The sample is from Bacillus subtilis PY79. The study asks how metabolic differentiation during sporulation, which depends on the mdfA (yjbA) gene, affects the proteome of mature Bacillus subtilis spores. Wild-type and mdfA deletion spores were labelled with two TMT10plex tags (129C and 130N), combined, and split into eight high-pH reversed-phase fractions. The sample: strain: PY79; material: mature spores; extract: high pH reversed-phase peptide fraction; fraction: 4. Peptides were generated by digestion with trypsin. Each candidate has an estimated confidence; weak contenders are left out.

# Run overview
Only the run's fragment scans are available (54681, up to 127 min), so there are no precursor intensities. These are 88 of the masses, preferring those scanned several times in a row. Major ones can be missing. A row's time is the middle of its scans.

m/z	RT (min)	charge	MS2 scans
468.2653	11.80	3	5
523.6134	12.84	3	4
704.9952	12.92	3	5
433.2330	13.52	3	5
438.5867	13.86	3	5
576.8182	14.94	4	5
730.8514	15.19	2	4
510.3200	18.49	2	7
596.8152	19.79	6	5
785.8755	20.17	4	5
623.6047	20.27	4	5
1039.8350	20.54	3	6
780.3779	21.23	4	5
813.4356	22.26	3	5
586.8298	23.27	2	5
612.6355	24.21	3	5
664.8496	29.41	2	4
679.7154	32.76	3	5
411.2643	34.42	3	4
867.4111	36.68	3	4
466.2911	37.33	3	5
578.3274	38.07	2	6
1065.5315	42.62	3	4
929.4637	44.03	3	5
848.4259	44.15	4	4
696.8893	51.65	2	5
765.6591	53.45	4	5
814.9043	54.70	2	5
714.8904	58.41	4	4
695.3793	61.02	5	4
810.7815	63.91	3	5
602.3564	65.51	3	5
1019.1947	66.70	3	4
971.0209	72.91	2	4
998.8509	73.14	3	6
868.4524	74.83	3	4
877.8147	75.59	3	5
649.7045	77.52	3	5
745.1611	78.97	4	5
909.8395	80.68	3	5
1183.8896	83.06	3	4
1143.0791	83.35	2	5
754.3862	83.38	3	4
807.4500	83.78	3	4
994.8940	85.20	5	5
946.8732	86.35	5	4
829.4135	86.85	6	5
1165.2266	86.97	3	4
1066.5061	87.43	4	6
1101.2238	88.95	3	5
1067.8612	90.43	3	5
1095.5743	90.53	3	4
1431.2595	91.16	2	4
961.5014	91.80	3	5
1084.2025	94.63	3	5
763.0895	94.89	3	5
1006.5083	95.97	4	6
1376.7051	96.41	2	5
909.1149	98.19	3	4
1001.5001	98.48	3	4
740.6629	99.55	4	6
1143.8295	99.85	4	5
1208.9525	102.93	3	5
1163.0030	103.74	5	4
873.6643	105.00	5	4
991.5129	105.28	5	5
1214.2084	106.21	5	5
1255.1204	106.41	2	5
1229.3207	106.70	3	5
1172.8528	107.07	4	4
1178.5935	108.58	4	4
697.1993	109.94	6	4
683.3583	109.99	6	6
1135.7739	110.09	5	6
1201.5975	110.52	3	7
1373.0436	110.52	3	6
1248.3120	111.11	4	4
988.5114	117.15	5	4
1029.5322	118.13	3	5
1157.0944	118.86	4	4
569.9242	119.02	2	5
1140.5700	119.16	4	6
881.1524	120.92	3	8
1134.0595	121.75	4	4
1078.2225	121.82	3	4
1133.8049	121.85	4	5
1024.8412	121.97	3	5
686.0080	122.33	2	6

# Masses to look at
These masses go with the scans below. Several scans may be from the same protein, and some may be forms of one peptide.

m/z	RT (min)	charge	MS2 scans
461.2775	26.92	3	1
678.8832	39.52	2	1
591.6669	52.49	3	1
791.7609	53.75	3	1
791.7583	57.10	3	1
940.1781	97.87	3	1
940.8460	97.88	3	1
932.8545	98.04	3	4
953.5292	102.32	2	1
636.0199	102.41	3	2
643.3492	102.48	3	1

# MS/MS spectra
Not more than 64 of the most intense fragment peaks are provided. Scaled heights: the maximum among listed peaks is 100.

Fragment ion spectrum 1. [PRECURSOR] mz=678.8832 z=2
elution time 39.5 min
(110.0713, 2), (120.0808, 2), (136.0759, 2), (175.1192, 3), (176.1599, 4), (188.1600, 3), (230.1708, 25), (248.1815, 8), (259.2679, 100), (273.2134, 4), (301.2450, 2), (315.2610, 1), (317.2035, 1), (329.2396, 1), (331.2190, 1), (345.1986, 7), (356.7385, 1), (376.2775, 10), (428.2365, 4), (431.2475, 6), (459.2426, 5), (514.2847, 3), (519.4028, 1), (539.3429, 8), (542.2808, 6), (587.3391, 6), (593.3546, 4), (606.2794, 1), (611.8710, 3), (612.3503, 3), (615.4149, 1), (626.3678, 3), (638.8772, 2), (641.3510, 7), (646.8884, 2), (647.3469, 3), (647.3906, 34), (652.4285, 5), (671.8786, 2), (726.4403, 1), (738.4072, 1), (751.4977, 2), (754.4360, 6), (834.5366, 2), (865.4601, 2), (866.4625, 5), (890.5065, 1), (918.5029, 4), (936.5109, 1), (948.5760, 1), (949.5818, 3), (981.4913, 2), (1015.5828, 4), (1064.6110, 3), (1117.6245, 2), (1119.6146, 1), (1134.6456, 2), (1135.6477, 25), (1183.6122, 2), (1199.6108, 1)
Sequence: [TMT6plex]-DNM[Oxidation]VLYK[TMT6plex]
Reliability: fairly confident, 90%
Other contenders: none close
Annotated peaks: {"136.0759": "imm(Y)", "230.1708": "tag ion", "317.2035": "a1+", "345.1986": "b1+", "376.2775": "y1+", "431.2475": "a2+", "459.2426": "b2+", "539.3429": "y2+", "542.2808": "b3-CH4SO+", "606.2794": "b3+", "641.3510": "b4-CH4SO+", "646.8884": "precursor-CH4SO++", "652.4285": "y3+", "751.4977": "y4+", "754.4360": "b5-CH4SO+", "834.5366": "y5-CH4SO+", "948.5760": "y6-CH4SO+", "981.4913": "b6+"}

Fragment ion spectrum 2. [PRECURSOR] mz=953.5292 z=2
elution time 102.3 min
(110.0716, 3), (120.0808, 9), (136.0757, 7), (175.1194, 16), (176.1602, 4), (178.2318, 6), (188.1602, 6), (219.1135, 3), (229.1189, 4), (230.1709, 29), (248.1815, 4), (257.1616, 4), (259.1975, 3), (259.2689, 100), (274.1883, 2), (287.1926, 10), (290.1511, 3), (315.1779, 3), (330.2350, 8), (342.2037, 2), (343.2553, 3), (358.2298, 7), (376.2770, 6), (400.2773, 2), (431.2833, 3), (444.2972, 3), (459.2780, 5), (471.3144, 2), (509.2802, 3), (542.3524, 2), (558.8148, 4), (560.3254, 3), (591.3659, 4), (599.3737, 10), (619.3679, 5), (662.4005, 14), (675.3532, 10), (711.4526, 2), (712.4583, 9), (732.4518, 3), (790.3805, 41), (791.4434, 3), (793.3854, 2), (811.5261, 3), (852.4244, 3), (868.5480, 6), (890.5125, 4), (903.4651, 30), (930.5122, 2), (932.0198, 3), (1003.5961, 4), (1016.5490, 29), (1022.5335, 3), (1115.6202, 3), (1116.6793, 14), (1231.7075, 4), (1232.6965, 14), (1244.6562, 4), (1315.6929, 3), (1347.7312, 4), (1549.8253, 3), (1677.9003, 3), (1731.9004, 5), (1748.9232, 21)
Sequence: [TMT6plex]-GATTDDLLVEAFAVVR
Reliability: confident, 99%
Other contenders: none close
Annotated peaks: {"120.0808": "imm(F)", "175.1194": "y1+", "219.1135": "int. AF", "229.1189": "int. DL", "230.1709": "tag ion", "257.1616": "y2-NH3+", "259.1975": "a1+", "274.1883": "y2+", "287.1926": "b1+", "290.1511": "int. AFA", "330.2350": "a2+", "342.2037": "int. DLL", "358.2298": "b2+", "431.2833": "a3+", "444.2972": "y4+", "459.2780": "b3+", "560.3254": "b4+", "591.3659": "y5+", "662.4005": "y6+", "675.3532": "b5+", "790.3805": "b6+", "791.4434": "y7+", "890.5125": "y8+", "903.4651": "b7+", "1003.5961": "y9+", "1016.5490": "b8+", "1115.6202": "b9+", "1116.6793": "y10+", "1231.7075": "y11+", "1244.6562": "b10+", "1315.6929": "b11+"}

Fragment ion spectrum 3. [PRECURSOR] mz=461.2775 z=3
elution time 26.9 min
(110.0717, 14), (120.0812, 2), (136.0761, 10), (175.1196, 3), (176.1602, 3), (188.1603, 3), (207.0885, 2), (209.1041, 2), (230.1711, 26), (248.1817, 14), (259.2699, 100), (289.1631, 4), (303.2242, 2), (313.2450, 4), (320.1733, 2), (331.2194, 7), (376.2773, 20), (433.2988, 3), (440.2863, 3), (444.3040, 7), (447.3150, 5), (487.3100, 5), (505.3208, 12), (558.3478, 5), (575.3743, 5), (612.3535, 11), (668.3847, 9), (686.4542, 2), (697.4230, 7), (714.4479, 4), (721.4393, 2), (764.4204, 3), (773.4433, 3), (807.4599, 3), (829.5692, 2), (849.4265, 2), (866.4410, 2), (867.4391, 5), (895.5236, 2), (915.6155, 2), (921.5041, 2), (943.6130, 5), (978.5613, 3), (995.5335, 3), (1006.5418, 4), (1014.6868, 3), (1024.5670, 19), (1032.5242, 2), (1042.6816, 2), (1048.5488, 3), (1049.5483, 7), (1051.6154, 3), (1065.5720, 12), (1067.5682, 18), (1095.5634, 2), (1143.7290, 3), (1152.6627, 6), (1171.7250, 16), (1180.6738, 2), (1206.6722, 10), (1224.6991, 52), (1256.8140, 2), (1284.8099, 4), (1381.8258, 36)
Sequence: [TMT6plex]-TLNRYEK[TMT6plex]
Reliability: confident, 99%
Other contenders: none close
Annotated peaks: {"136.0761": "imm(Y)", "230.1711": "tag ion", "303.2242": "a1+", "331.2194": "b1+", "376.2773": "y1+", "444.3040": "b2+", "487.3100": "y2-H2O+", "505.3208": "y2+", "558.3478": "b3+", "668.3847": "y3+", "686.4542": "a4+", "697.4230": "b4-NH3+", "714.4479": "b4+", "807.4599": "y4-NH3+", "921.5041": "y5-NH3+", "1051.6154": "y6+", "1381.8258": "precursor+"}

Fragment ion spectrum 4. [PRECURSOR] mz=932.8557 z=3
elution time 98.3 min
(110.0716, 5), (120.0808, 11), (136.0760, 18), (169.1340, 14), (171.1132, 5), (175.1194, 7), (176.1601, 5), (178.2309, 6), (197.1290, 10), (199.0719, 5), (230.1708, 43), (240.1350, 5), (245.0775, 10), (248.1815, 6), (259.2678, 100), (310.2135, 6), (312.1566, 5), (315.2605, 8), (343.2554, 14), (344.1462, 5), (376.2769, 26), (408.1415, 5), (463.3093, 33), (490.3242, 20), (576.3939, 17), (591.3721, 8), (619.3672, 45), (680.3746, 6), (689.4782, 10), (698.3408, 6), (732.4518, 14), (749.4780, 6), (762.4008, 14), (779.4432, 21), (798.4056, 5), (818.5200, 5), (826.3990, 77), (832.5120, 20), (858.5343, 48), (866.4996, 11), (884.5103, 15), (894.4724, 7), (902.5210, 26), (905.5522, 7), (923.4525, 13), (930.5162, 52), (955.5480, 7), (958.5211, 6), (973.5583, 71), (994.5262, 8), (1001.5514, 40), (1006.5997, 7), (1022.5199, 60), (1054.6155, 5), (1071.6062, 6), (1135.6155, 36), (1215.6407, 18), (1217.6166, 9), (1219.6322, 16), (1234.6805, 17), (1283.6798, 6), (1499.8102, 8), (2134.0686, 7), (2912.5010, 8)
Sequence: [TMT6plex]-YM[Oxidation]TGQPVLVGTVAVETSELISK[TMT6plex]
Reliability: confident, 99%
Other contenders: none close
Annotated peaks: {"136.0760": "imm(Y)", "230.1708": "tag ion", "310.2135": "int. PVL", "376.2769": "y1+", "463.3093": "y2+", "576.3939": "y3+", "689.4782": "y4+", "698.3408": "b4+", "762.4008": "b5-CH4SO+", "798.4056": "a5+", "818.5200": "y5+", "826.3990": "b5+", "905.5522": "y6+", "923.4525": "b6+", "958.5211": "b7-CH4SO+", "994.5262": "a7+", "1006.5997": "y7+", "1022.5199": "b7+", "1071.6062": "b8-CH4SO+", "1135.6155": "b8+", "1234.6805": "b9+"}

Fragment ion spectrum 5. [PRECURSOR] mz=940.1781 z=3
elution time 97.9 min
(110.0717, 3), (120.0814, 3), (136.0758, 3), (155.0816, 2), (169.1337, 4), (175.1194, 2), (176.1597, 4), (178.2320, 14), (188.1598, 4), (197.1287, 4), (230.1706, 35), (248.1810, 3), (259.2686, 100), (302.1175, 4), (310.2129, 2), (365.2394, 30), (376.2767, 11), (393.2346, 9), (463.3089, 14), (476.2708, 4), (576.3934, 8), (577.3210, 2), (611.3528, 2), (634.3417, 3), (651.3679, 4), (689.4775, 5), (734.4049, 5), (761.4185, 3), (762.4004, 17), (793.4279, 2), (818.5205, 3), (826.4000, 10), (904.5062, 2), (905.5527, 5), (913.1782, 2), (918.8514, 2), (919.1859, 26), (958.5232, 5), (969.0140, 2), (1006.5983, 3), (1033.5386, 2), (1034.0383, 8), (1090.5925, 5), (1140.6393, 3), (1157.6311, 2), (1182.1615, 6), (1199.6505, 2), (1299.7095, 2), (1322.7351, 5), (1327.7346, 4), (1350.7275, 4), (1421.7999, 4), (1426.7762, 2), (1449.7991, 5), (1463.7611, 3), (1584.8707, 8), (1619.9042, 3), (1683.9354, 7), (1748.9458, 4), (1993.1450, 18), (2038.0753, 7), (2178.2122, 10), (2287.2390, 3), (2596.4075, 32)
Compared with scan 4, the neutral mass is about 21.97 Da heavier. Recurring here: scan 4's b5+, y1+, y2+, y3+, y4+, y5+, y6+ and y7+.
Sequence: [TMT6plex]-YM[Oxidation]TGQPVLVGTVAVETSELISK[TMT6plex] with a sodium ion in place of a proton (+21.982 Da); the site is not settled
Reliability: fairly confident, 90%
Other contenders: none close
Annotated peaks: {"136.0758": "imm(Y)", "230.1706": "tag ion", "310.2129": "int. PVL", "365.2394": "a1+", "376.2767": "y1+", "393.2346": "b1+", "463.3089": "y2+", "476.2708": "b2-CH4SO+", "576.3934": "y3+", "577.3210": "b3-CH4SO+", "634.3417": "b4-CH4SO+", "689.4775": "y4+", "762.4004": "b5-CH4SO+", "818.5205": "y5+", "826.4000": "b5+", "905.5527": "y6+", "918.8514": "precursor-CH4SO+++", "958.5232": "b7-CH4SO+", "1006.5983": "y7+", "1157.6311": "y8+", "1327.7346": "y10+", "1584.8707": "y13+", "1683.9354": "y14+", "1748.9458": "b15-CH4SO+", "1993.1450": "y17+", "2178.2122": "y19+"}

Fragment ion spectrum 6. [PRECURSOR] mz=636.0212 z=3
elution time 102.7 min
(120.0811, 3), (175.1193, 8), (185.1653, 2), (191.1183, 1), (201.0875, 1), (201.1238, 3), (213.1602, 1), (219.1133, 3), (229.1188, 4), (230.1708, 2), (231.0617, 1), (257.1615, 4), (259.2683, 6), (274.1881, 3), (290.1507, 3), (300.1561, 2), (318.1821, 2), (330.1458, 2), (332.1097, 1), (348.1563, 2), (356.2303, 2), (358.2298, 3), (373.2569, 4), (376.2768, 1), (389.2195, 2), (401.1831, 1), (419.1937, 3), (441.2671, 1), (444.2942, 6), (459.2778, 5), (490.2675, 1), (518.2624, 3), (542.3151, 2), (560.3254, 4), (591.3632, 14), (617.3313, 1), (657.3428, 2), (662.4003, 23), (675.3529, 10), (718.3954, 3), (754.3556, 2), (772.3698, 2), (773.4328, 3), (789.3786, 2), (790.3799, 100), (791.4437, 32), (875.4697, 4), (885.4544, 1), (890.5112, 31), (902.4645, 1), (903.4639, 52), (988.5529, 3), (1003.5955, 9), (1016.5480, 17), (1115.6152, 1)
Same neutral mass as scan 2, at another charge and at about the same time. The peaks in common include that scan's y1+, y2+, y4+, y5+, y6+, y7+, y8+ and y9+.
Sequence: [TMT6plex]-GATTDDLLVEAFAVVR
Reliability: confident, 99%
Other contenders: none close
Annotated peaks: {"120.0811": "imm(F)", "175.1193": "y1+", "185.1653": "int. LV-CO", "191.1183": "int. AF-CO", "201.0875": "int. EA", "201.1238": "int. DL-CO", "213.1602": "int. LV", "219.1133": "int. AF", "229.1188": "int. DL", "230.1708": "tag ion", "231.0617": "int. DD", "257.1615": "y2-NH3+", "274.1881": "y2+", "290.1507": "int. AFA", "300.1561": "int. VEA", "318.1821": "int. FAV", "330.1458": "int. EAF-H2O", "332.1097": "int. TDD", "348.1563": "int. EAF", "356.2303": "y3-NH3+", "358.2298": "b2+", "373.2569": "y3+", "389.2195": "int. AFAV", "419.1937": "int. EAFA", "441.2671": "b3-H2O+", "444.2942": "y4+", "459.2778": "b3+", "542.3151": "b4-H2O+", "560.3254": "b4+", "591.3632": "y5+", "657.3428": "b5-H2O+", "662.4003": "y6+", "675.3529": "b5+", "772.3698": "b6-H2O+", "773.4328": "y7-H2O+", "790.3799": "b6+", "791.4437": "y7+", "875.4697": "a7+", "885.4544": "b7-H2O+", "890.5112": "y8+", "903.4639": "b7+", "988.5529": "a8+", "1003.5955": "y9+", "1016.5480": "b8+", "1115.6152": "b9+"}

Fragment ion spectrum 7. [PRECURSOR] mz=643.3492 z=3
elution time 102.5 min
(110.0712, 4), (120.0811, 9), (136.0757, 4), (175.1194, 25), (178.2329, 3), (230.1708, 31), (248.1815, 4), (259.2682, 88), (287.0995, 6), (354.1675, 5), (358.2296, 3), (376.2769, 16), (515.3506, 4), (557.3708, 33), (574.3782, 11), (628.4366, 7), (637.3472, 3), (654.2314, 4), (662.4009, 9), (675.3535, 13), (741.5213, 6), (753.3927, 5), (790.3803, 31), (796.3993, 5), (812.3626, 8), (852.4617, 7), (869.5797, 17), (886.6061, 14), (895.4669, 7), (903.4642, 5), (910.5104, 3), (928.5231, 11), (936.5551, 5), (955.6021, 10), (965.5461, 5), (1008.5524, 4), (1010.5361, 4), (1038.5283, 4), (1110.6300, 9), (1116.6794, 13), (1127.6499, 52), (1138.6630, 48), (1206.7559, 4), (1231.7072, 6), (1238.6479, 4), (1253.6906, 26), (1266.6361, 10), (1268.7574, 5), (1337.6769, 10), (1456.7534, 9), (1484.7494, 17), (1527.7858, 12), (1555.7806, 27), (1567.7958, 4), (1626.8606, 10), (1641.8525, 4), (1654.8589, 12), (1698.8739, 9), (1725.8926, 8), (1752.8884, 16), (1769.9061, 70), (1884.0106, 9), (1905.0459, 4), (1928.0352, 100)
Against scan 2, this peptide measures about 21.98 Da heavier. The peaks in common include that scan's b2+, b5+, y1+, y6+ and y10+. Shifted by that mass: scan 2's b6+ to 812.3626, b8+ to 1038.5283, b10+ to 1266.6361, b11+ to 1337.6769, y11+ to 1253.6906.
Sequence: [TMT6plex]-GATTDDLLVEAFAVVR with a sodium ion in place of a proton (+21.982 Da) (unlocalised)
Reliability: fairly confident, 90%
Other contenders: none close
Annotated peaks: {"120.0811": "imm(F)", "175.1194": "y1+", "230.1708": "tag ion", "358.2296": "b2+", "637.3472": "precursor-H2O+++", "662.4009": "y6+", "675.3535": "b5+", "812.3626": "b6+", "1010.5361": "a8+", "1038.5283": "b8+", "1116.6794": "y10+", "1238.6479": "a10+", "1253.6906": "y11+", "1266.6361": "b10+", "1337.6769": "b11+", "1456.7534": "a12+", "1484.7494": "b12+", "1527.7858": "a13+", "1555.7806": "b13+", "1626.8606": "a14+", "1641.8525": "y15+", "1654.8589": "b14+", "1928.0352": "precursor+"}

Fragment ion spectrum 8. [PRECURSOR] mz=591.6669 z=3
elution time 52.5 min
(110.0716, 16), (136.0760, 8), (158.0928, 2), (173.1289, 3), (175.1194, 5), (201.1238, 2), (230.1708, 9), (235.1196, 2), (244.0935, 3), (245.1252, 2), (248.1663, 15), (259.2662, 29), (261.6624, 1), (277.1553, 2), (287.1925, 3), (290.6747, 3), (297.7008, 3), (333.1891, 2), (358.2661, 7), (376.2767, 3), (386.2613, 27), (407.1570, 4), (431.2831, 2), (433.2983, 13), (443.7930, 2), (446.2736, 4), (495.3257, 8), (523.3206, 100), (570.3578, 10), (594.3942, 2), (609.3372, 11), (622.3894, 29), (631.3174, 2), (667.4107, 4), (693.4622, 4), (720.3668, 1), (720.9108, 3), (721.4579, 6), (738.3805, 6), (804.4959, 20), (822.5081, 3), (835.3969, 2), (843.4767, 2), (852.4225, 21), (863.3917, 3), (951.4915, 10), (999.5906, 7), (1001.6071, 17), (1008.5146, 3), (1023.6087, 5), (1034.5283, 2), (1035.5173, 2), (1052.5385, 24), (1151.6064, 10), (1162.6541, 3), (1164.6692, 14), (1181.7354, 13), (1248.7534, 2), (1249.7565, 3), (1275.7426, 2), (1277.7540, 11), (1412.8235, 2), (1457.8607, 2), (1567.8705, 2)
Sequence: [TMT6plex]-GVHVVTVNEYLASR
Reliability: confident, 99%
Other contenders: none close
Annotated peaks: {"110.0716": "imm(H)", "136.0760": "imm(Y)", "158.0928": "y1-NH3+", "173.1289": "int. VT-CO", "175.1194": "y1+", "201.1238": "int. VT", "230.1708": "tag ion", "244.0935": "int. NE", "245.1252": "y2-NH3+", "277.1553": "int. YL", "287.1925": "b1+", "333.1891": "y3+", "358.2661": "a2+", "386.2613": "b2+", "407.1570": "int. NEY", "446.2736": "y4+", "495.3257": "a3+", "523.3206": "b3+", "594.3942": "a4+", "609.3372": "y5+", "622.3894": "b4+", "693.4622": "a5+", "720.3668": "y6-H2O+", "720.9108": "b11++", "721.4579": "b5+", "738.3805": "y6+", "804.4959": "b6-H2O+", "822.5081": "b6+", "835.3969": "y7-NH3+", "852.4225": "y7+", "951.4915": "y8+", "1034.5283": "y9-H2O+", "1035.5173": "y9-NH3+", "1052.5385": "y9+", "1151.6064": "y10+", "1164.6692": "b9+"}
Likely interfering peptide: [TMT6plex]-EGLK[TMT6plex]DYLYQEPHGK[TMT6plex] [z=4] - y1+ 376.2767, y2+ 433.2983, y3+ 570.3578, y4+ 667.4107, b5+ 1001.6071, b7+ 1277.7540

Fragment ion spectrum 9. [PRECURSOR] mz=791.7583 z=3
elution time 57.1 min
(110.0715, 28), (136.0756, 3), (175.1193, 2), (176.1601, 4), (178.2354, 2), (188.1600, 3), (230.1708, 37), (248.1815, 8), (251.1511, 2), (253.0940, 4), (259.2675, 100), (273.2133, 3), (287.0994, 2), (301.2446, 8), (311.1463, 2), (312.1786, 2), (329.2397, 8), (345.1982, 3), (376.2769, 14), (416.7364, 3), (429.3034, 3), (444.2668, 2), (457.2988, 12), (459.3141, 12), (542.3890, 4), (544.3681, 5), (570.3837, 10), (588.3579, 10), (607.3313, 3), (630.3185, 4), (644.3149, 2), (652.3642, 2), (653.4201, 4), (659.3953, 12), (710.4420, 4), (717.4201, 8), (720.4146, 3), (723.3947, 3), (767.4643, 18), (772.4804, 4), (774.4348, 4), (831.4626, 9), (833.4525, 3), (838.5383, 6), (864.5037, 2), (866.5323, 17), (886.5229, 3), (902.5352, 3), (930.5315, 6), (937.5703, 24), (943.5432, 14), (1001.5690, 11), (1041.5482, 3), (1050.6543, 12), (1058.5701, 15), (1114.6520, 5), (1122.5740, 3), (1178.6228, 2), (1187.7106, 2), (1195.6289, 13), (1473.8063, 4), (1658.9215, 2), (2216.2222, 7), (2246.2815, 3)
Sequence: [TMT6plex]-VQLM[Oxidation]GGVALHDGNIAEM[Oxidation]K[TMT6plex]
Reliability: confident, 99%
Other contenders: none close
Annotated peaks: {"110.0715": "imm(H)", "230.1708": "tag ion", "287.0994": "int. DGN", "301.2446": "a1+", "329.2397": "b1+", "376.2769": "y1+", "429.3034": "a2+", "457.2988": "b2+", "459.3141": "y2-CH4SO+", "542.3890": "a3+", "570.3837": "b3+", "588.3579": "y3-CH4SO+", "630.3185": "y9++", "653.4201": "b4-CH4SO+", "659.3953": "y4-CH4SO+", "710.4420": "b5-CH4SO+", "717.4201": "b4+", "723.3947": "y4+", "767.4643": "b6-CH4SO+", "772.4804": "y5-CH4SO+", "774.4348": "b5+", "831.4626": "b6+", "866.5323": "b7-CH4SO+", "886.5229": "y6-CH4SO+", "902.5352": "a7+", "930.5315": "b7+", "937.5703": "b8-CH4SO+", "943.5432": "y7-CH4SO+", "1001.5690": "b8+", "1050.6543": "b9-CH4SO+", "1058.5701": "y8-CH4SO+", "1114.6520": "b9+", "1122.5740": "y8+", "1187.7106": "b10-CH4SO+", "1195.6289": "y9-CH4SO+", "1473.8063": "b13-CH4SO+"}

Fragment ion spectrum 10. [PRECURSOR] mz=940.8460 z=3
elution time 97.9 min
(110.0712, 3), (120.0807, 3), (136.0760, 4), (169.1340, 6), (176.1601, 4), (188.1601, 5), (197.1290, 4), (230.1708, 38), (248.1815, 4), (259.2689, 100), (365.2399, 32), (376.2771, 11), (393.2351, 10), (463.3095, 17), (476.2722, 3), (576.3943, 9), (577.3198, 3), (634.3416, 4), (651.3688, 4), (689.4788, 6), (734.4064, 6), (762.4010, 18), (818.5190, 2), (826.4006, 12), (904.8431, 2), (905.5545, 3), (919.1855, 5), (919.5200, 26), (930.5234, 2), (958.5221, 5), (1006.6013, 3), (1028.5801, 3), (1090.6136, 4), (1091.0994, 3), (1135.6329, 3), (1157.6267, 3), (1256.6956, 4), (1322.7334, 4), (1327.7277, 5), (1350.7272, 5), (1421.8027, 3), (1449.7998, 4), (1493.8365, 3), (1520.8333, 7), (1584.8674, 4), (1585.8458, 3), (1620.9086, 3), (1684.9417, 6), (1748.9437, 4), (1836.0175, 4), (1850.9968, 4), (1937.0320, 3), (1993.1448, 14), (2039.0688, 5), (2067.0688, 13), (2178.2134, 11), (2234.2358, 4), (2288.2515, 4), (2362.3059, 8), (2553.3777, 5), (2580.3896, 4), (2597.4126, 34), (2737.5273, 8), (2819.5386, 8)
Sequence: [TMT6plex]-YM[Oxidation]TGQPVLVGTVAVETSELISK[TMT6plex] with an aluminium ion in place of three protons (+23.958 Da); the site is not settled
Reliability: tentative, 40%
Other contenders: other - tentative, 60%
Annotated peaks: {"136.0760": "imm(Y)", "230.1708": "tag ion", "365.2399": "a1+", "376.2771": "y1+", "393.2351": "b1+", "463.3095": "y2+", "476.2722": "b2-CH4SO+", "576.3943": "y3+", "577.3198": "b3-CH4SO+", "634.3416": "b4-CH4SO+", "689.4788": "y4+", "762.4010": "b5-CH4SO+", "818.5190": "y5+", "826.4006": "b5+", "905.5545": "y6+", "958.5221": "b7-CH4SO+", "1006.6013": "y7+", "1090.6136": "y19++"}

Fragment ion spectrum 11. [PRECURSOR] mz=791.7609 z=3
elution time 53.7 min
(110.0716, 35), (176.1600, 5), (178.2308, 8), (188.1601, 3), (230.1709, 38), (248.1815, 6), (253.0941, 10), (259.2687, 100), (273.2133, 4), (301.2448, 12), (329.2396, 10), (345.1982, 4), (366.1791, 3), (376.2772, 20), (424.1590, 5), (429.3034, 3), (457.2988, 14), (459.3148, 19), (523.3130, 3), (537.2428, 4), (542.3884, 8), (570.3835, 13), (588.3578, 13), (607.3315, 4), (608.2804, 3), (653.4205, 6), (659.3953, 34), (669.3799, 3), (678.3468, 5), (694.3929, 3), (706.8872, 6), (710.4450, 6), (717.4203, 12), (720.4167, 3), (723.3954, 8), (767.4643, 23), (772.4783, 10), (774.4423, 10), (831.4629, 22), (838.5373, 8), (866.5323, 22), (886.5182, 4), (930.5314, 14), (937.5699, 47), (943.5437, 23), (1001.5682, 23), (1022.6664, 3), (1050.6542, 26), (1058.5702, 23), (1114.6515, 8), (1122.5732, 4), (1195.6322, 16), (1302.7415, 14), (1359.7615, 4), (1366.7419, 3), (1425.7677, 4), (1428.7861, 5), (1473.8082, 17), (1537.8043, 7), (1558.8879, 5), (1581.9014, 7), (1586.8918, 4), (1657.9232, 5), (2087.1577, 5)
The same precursor as scan 9, but 3 min earlier. Recurring here: scan 9's b5+, b6+, b7+, b8+, b9+, y1+, y4+ and y8+.
Sequence: [TMT6plex]-VQLM[Oxidation]GGVALHDGNIAEM[Oxidation]K[TMT6plex]
Reliability: confident, 99%
Other contenders: none close
Annotated peaks: {"110.0716": "imm(H)", "230.1709": "tag ion", "301.2448": "a1+", "329.2396": "b1+", "366.1791": "int. LHD", "376.2772": "y1+", "424.1590": "int. HDGN", "429.3034": "a2+", "457.2988": "b2+", "459.3148": "y2-CH4SO+", "523.3130": "y2+", "542.3884": "a3+", "570.3835": "b3+", "588.3578": "y3-CH4SO+", "653.4205": "b4-CH4SO+", "659.3953": "y4-CH4SO+", "678.3468": "y10-NH3++", "710.4450": "b5-CH4SO+", "717.4203": "b4+", "723.3954": "y4+", "767.4643": "b6-CH4SO+", "772.4783": "y5-CH4SO+", "774.4423": "b5+", "831.4629": "b6+", "866.5323": "b7-CH4SO+", "886.5182": "y6-CH4SO+", "930.5314": "b7+", "937.5699": "b8-CH4SO+", "943.5437": "y7-CH4SO+", "1001.5682": "b8+", "1050.6542": "b9-CH4SO+", "1058.5702": "y8-CH4SO+", "1114.6515": "b9+", "1122.5732": "y8+", "1195.6322": "y9-CH4SO+", "1302.7415": "b11-CH4SO+", "1359.7615": "b12-CH4SO+", "1366.7419": "b11+", "1473.8082": "b13-CH4SO+", "1537.8043": "b13+", "1586.8918": "b14-CH4SO+", "1657.9232": "b15-CH4SO+"}

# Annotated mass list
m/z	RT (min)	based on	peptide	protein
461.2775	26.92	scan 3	[TMT6plex]-TLNRYEK[TMT6plex]	secA
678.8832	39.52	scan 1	[TMT6plex]-DNM[Oxidation]VLYK[TMT6plex]	secA
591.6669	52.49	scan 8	[TMT6plex]-GVHVVTVNEYLASR	secA
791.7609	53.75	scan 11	[TMT6plex]-VQLM[Oxidation]GGVALHDGNIAEM[Oxidation]K[TMT6plex]	secA
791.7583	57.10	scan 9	[TMT6plex]-VQLM[Oxidation]GGVALHDGNIAEM[Oxidation]K[TMT6plex]	secA
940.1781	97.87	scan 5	[TMT6plex]-YM[Oxidation]TGQPVLVGTVAVETSELISK[TMT6plex], carrying a sodium ion in place of a proton (+21.982 Da) at an undetermined site	secA
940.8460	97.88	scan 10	[TMT6plex]-YM[Oxidation]TGQPVLVGTVAVETSELISK[TMT6plex], carrying an aluminium ion in place of three protons (+23.958 Da) at an undetermined site (only a guess)	secA, if the peptide is right
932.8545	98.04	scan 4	[TMT6plex]-YM[Oxidation]TGQPVLVGTVAVETSELISK[TMT6plex]	secA
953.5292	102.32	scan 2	[TMT6plex]-GATTDDLLVEAFAVVR	secA
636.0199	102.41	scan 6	[TMT6plex]-GATTDDLLVEAFAVVR	secA
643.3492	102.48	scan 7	[TMT6plex]-GATTDDLLVEAFAVVR + a sodium ion in place of a proton (+21.982 Da) (site open)	secA

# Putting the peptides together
- Scans 1, 2, 3, 4, 5, 6, 7, 8, 9 and 11: 6 peptides of Protein translocase subunit SecA (secA, P28366). These scans cover residues 15-21, 55-70, 84-101, 123-136, 187-193 and 426-447 of its 841 residues. Scan 10 may belong here too.